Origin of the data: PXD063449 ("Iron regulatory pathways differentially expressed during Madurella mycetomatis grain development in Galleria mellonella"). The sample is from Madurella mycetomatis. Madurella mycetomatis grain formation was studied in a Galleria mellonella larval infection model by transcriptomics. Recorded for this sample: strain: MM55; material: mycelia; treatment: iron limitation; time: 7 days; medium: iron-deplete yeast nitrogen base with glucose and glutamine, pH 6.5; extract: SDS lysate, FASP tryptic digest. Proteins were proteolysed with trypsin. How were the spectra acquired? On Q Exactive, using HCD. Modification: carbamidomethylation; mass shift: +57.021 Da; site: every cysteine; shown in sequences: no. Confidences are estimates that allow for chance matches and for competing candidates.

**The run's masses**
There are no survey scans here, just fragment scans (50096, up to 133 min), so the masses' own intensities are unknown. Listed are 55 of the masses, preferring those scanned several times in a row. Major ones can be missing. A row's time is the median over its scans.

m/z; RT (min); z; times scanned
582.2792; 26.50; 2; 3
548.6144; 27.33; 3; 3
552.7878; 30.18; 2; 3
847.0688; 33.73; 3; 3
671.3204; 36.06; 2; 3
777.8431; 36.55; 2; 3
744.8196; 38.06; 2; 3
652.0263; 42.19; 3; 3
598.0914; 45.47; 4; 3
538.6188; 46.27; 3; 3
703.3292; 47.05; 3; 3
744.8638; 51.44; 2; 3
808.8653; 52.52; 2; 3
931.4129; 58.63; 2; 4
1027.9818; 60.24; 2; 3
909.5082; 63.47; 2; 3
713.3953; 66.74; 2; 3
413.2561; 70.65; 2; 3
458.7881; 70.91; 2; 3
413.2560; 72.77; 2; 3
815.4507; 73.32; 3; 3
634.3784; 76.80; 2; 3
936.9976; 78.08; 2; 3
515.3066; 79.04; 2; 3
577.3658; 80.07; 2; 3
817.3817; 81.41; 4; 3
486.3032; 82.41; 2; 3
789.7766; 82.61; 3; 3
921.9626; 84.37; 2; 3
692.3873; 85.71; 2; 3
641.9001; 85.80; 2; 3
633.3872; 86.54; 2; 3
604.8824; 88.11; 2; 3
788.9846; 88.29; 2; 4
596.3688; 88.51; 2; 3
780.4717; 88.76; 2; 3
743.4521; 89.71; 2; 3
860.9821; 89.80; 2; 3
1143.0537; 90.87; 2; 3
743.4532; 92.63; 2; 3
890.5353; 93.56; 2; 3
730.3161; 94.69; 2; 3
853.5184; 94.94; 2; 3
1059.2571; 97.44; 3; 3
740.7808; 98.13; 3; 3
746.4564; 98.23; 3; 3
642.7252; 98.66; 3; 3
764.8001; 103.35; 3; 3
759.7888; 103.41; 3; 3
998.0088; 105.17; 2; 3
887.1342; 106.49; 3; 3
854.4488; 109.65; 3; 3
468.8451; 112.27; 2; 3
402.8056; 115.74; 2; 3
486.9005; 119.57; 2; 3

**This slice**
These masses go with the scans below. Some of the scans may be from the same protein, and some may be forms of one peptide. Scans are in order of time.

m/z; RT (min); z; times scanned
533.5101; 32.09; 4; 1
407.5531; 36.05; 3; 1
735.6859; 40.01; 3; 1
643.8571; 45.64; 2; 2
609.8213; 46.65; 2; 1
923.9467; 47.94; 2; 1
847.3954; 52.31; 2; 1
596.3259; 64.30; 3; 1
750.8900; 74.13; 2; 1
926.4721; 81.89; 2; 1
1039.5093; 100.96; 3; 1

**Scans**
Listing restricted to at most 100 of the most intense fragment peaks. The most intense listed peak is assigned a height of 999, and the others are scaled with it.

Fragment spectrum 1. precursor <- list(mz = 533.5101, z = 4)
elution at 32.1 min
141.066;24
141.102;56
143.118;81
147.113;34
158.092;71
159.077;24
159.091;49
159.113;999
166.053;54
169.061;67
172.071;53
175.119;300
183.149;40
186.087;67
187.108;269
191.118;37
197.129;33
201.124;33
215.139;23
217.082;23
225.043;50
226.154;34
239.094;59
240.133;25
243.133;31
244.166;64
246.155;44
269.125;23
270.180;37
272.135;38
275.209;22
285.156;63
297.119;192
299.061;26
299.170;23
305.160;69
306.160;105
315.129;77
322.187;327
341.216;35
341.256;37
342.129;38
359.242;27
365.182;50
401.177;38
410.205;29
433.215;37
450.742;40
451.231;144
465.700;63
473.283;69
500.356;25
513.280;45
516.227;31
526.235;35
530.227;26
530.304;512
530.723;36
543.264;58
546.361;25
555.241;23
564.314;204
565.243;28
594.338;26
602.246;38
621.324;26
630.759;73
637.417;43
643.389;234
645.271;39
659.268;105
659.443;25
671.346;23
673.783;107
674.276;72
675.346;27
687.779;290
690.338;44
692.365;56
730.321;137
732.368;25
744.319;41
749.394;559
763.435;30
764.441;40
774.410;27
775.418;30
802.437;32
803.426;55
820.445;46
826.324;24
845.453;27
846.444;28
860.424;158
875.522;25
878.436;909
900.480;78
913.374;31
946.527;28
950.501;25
Hits: not identified

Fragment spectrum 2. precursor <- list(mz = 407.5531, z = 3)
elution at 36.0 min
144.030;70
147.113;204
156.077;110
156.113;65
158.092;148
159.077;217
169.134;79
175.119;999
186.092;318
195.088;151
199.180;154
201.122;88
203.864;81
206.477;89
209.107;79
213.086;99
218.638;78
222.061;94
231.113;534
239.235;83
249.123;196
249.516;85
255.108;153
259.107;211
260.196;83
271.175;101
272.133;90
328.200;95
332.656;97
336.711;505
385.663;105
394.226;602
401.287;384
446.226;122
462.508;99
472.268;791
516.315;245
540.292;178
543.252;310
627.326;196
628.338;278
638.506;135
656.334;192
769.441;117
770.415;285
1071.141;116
Hits:
- EFGVDRDLIR with an M+1 precursor - confident, 99%
From: cystathionine gamma-synthase (MMYC01_207316, A0A175VTV4)
Explained peaks:
175.119	y1+
472.268	y8++
394.226	y6++
336.711	y5++
401.287	y3+
770.415	y6-NH3+
516.315	y4+
259.107	b2-H2O+
249.123	a2+
158.092	y1-NH3+
271.175	y2-NH3+
328.200	y5-NH3++

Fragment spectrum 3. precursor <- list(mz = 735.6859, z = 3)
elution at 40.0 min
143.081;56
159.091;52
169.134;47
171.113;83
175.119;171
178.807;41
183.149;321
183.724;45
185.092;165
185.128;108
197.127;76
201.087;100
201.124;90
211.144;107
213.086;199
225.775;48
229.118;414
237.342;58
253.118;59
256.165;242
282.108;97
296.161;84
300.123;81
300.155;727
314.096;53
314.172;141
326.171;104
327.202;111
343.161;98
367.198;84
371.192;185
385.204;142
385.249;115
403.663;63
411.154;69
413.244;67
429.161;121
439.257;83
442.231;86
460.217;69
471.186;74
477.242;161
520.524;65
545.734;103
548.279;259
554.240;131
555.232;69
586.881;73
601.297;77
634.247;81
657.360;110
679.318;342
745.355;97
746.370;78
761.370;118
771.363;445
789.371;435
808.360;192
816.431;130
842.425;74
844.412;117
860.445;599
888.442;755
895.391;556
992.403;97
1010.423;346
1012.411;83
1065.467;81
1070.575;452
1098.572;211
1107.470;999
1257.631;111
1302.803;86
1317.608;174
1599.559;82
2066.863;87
Hits:
- SDRELSTVPLPDSEMASNTR - confident, 99%
From: cystathionine gamma-synthase (MMYC01_207316, A0A175VTV4)
Explained peaks:
1107.470	y10+
888.442	b8+
860.445	a8+
895.391	y8+
1070.575	a10+
771.363	b7-H2O+
789.371	b7+
1010.423	y9+
679.318	y6+
183.149	int PL-CO
548.279	y5+
1098.572	b10+
213.086	int PD
808.360	y7+
1317.608	y12+
175.119	y1+
185.092	int PD-CO
477.242	y4+
554.240	y10++
429.161	int PDSE
211.144	int PL
326.171	int LPD
992.403	y9-H2O+
201.124	int LS
601.297	b5+
197.127	int VP
471.186	b4-NH3+
460.217	y4-NH3+
169.134	int VP-CO

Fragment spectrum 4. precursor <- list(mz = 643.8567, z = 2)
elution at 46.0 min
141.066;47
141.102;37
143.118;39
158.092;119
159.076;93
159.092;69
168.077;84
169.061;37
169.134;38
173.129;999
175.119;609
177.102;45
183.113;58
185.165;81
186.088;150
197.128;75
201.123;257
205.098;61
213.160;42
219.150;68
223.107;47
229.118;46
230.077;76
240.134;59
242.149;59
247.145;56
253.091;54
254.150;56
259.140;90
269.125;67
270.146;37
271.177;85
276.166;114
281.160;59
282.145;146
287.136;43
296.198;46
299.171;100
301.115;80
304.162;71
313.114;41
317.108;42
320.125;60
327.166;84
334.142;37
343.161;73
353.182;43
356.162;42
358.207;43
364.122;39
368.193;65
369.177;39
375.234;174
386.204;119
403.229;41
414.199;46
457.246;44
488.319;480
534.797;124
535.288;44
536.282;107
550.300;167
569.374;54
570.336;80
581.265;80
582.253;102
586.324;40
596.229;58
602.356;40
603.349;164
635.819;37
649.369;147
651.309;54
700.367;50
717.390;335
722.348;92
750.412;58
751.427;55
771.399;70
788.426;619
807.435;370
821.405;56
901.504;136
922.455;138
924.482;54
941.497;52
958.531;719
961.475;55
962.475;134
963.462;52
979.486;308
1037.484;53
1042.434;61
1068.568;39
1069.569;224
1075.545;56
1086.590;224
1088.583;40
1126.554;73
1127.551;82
Hits:
- SIQGLANDIVTR - confident, 99%
From: cystathionine gamma-synthase (MMYC01_207316, A0A175VTV4)
Explained peaks:
173.129	a2+
958.531	y9+
788.426	y7+
175.119	y1+
488.319	y4+
717.390	y6+
201.123	b2+
1069.569	y10-NH3+
1086.590	y10+
375.234	y3+
603.349	y5+
186.088	int QG
901.504	y8+
534.797	y10-H2O++
386.204	b4+
158.092	y1-NH3+
276.166	y2+
299.171	int IQG
259.140	y2-NH3+
185.165	int IV-CO
301.115	int AND
230.077	int ND
343.161	int NDI
771.399	y7-NH3+
368.193	b4-H2O+
242.149	int IQ
183.113	b2-H2O+
941.497	y9-NH3+
700.367	y6-NH3+
229.118	int DI
414.199	int LAND
535.288	y10-NH3++
358.207	y3-NH3+
213.160	int IV
586.324	y5-NH3+
369.177	b4-NH3+

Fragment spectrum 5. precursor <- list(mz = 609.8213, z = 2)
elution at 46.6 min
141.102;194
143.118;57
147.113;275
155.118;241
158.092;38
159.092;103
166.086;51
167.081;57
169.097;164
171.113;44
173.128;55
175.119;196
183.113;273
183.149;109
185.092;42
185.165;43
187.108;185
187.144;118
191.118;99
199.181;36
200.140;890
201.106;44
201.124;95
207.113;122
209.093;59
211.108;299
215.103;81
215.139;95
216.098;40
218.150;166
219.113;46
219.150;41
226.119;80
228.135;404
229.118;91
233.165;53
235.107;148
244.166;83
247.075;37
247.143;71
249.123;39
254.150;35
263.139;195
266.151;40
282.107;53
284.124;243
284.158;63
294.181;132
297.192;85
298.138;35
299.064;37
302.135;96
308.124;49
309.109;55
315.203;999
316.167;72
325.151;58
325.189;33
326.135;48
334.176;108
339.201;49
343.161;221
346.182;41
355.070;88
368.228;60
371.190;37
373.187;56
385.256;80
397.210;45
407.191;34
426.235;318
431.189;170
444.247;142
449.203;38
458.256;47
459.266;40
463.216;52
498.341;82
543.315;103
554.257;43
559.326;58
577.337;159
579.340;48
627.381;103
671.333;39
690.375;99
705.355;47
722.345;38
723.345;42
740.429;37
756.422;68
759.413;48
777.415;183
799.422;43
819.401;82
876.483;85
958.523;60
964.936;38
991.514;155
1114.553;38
Hits:
- NLDVSFVEPAK - confident, 99%
From: cystathionine gamma-synthase (MMYC01_207316, A0A175VTV4)
Explained peaks:
315.203	y3+
200.140	a2+
228.135	b2+
426.235	y4-H2O+
211.108	b2-NH3+
147.113	y1+
284.124	int DVS-H2O
343.161	b3+
141.102	int PA-CO
187.108	int VS
777.415	y7+
218.150	y2+
169.097	int PA
991.514	y9+
235.107	int SF
444.247	y4+
207.113	int SF-CO
334.176	int VSF
543.315	y5+
302.135	int DVS
201.124	y2-NH3+
229.118	int LD
297.192	y3-H2O+
876.483	y8+
215.103	int DV
316.167	int VSF-H2O
247.143	int FV
325.151	b3-H2O+
463.216	int SFVE
326.135	b3-NH3+
397.210	int VEPA
219.150	int FV-CO
449.203	int DVSF
298.138	int EPA

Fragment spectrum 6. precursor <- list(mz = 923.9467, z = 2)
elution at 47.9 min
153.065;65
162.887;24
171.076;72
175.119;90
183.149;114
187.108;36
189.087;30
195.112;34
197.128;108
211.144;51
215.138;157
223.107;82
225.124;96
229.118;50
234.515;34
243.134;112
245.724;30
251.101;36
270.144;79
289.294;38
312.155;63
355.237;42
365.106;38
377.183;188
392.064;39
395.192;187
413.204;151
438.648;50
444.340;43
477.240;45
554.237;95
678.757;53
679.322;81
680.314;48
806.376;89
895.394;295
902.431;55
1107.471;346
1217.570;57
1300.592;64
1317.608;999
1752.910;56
Against scan 3, the neutral mass is about 358.16 Da lighter. Shared peaks include scan 3's y1+, y4+, y6+, y8+, y10+, y10++ and y12+. Shifted by that mass: that scan's b5+ to 243.134 (b2+ here).
Hits:
- ELSTVPLPDSEMASNTR - fairly confident, 90%
From: cystathionine gamma-synthase (MMYC01_207316, A0A175VTV4)
Explained peaks:
1317.608	y12+
1107.471	y10+
895.394	y8+
215.138	a2+
413.204	b4-H2O+
183.149	int PL-CO
243.134	b2+
197.128	int VP
225.124	b2-H2O+
554.237	y10++
175.119	y1+
679.322	y6+
171.076	int ST-H2O
1300.592	y12-NH3+
312.155	b3-H2O+
211.144	int PL
477.240	y4+
189.087	int ST

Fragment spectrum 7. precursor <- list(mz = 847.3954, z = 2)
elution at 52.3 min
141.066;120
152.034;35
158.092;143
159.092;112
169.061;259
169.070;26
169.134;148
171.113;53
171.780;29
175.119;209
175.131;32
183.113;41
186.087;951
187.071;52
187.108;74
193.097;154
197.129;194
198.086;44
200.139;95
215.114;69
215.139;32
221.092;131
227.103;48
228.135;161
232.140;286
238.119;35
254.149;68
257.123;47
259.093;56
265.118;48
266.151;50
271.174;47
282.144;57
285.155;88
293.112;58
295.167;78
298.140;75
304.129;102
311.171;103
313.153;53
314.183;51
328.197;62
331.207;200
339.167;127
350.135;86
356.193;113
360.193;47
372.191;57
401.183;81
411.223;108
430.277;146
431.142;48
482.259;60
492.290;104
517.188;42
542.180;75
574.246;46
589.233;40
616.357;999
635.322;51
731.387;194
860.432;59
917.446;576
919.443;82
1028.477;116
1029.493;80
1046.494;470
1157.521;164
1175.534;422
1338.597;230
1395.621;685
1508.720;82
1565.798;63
Hits:
- ANIGYEEGEDWVVGR - confident, 99%
From: cystathionine gamma-synthase (MMYC01_207316, A0A175VTV4)
Explained peaks:
616.357	y5+
186.087	b2+
1395.621	y12+
917.446	y8+
1046.494	y9+
1175.534	y10+
232.140	y2+
169.061	b2-NH3+
1338.597	y11+
175.119	y1+
331.207	y3+
731.387	y6+
1157.521	y10-H2O+
228.135	int NI
193.097	int GY-CO
430.277	y4+
158.092	a2+
221.092	int GY
339.167	b4-NH3+
1028.477	y9-H2O+
356.193	b4+
159.092	imm. W
200.139	int NI-CO
285.155	int NIG
350.135	int GYE
401.183	int DWV
215.114	y2-NH3+
328.197	a4+
860.432	y7+
293.112	int YE
282.144	b3-NH3+
259.093	int EE
171.113	int IG
187.071	int EG
314.183	y3-NH3+
265.118	int YE-CO
431.142	int EGED
271.174	a3+

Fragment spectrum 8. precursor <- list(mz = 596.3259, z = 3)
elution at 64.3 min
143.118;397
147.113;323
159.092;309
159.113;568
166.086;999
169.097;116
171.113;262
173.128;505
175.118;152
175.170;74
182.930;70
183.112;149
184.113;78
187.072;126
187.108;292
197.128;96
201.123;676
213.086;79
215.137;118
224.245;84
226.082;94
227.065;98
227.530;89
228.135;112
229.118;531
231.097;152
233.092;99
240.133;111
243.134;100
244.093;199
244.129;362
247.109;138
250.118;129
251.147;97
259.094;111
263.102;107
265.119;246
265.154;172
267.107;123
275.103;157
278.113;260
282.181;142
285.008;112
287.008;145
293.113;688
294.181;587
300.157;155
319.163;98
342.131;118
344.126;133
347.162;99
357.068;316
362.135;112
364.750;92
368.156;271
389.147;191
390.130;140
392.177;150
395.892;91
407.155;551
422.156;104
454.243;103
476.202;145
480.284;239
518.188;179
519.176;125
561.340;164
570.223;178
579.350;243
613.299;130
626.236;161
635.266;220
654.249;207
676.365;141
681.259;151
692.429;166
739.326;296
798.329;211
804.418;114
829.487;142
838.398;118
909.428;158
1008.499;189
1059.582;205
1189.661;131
Hits:
- ISVGLEETEHIVSVFK - confident, 99%
From: cystathionine gamma-synthase (MMYC01_207316, A0A175VTV4)
Explained peaks:
201.123	b2+
294.181	y2+
173.128	a2+
244.129	int SVG
147.113	y1+
368.156	int TEH
579.350	y5+
480.284	y4+
1059.582	y9+
692.429	y6+
561.340	y5-H2O+
300.157	int GLE
183.112	b2-H2O+
282.181	b3-H2O+
829.487	y7+
197.128	y3++

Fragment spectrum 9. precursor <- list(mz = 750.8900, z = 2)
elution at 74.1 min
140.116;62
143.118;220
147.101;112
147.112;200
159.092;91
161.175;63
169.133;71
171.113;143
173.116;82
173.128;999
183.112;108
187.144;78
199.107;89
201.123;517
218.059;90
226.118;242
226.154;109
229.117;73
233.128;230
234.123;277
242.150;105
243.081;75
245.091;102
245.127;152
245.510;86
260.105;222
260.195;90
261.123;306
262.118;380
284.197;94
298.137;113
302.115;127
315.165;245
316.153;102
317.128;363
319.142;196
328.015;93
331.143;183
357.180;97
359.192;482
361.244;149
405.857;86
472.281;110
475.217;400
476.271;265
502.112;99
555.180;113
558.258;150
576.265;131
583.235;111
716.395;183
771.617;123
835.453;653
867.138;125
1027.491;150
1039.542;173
Hits:
- SINFGFPYVDTLK - confident, 99%
From: cystathionine gamma-synthase (MMYC01_207316, A0A175VTV4)
Explained peaks:
173.128	a2+
835.453	y7+
201.123	b2+
475.217	int PYVD
476.271	y4+
315.165	b3+
147.112	y1+
319.142	int NFG
1039.542	y9+
361.244	y3+
576.265	int PYVDT
298.137	b3-NH3+
183.112	b2-H2O+
260.195	y2+

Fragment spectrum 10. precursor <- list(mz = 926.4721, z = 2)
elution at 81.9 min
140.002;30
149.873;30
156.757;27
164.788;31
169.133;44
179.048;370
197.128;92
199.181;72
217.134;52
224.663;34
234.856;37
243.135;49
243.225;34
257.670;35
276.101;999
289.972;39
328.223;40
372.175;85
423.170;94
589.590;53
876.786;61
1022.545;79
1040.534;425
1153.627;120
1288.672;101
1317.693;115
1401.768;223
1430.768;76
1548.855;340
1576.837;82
Hits:
- GIINLREEDIYLFPC - leaning, 80%
- something unlisted - doubtful, 20%
From: cystathionine gamma-synthase (MMYC01_207316, A0A175VTV4), if the peptide is right
Explained peaks:
276.101	y2+
1040.534	b9+
179.048	y1+
1153.627	b10+
423.170	y3+
1576.837	b13+

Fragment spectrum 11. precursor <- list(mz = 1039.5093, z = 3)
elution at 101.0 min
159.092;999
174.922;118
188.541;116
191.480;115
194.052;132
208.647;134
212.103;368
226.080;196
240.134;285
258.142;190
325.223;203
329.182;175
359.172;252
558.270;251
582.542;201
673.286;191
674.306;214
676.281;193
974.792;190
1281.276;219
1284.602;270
Hits: unknown

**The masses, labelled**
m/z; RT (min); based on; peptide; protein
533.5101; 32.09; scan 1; no label; -
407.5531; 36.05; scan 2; EFGVDRDLIR with an M+1 precursor; cystathionine gamma-synthase (A0A175VTV4)
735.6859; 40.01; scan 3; SDRELSTVPLPDSEMASNTR; cystathionine gamma-synthase (A0A175VTV4)
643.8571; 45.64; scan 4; SIQGLANDIVTR; cystathionine gamma-synthase (A0A175VTV4)
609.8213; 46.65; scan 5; NLDVSFVEPAK; cystathionine gamma-synthase (A0A175VTV4)
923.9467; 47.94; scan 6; ELSTVPLPDSEMASNTR; cystathionine gamma-synthase (A0A175VTV4)
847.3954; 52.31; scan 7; ANIGYEEGEDWVVGR; cystathionine gamma-synthase (A0A175VTV4)
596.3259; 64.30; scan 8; ISVGLEETEHIVSVFK; cystathionine gamma-synthase (A0A175VTV4)
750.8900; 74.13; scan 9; SINFGFPYVDTLK; cystathionine gamma-synthase (A0A175VTV4)
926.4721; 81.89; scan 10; GIINLREEDIYLFPC (uncertain); cystathionine gamma-synthase (A0A175VTV4), if the peptide is right
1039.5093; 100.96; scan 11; no label; -

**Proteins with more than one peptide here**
- Scans 2, 3, 4, 5, 6, 7, 8 and 9: 8 peptides of cystathionine gamma-synthase (MMYC01_207316, A0A175VTV4). These scans cover residues 27-41, 54-65, 239-249, 262-281, 317-329 and 575-600 of its 608 residues. Scan 10 may belong here too.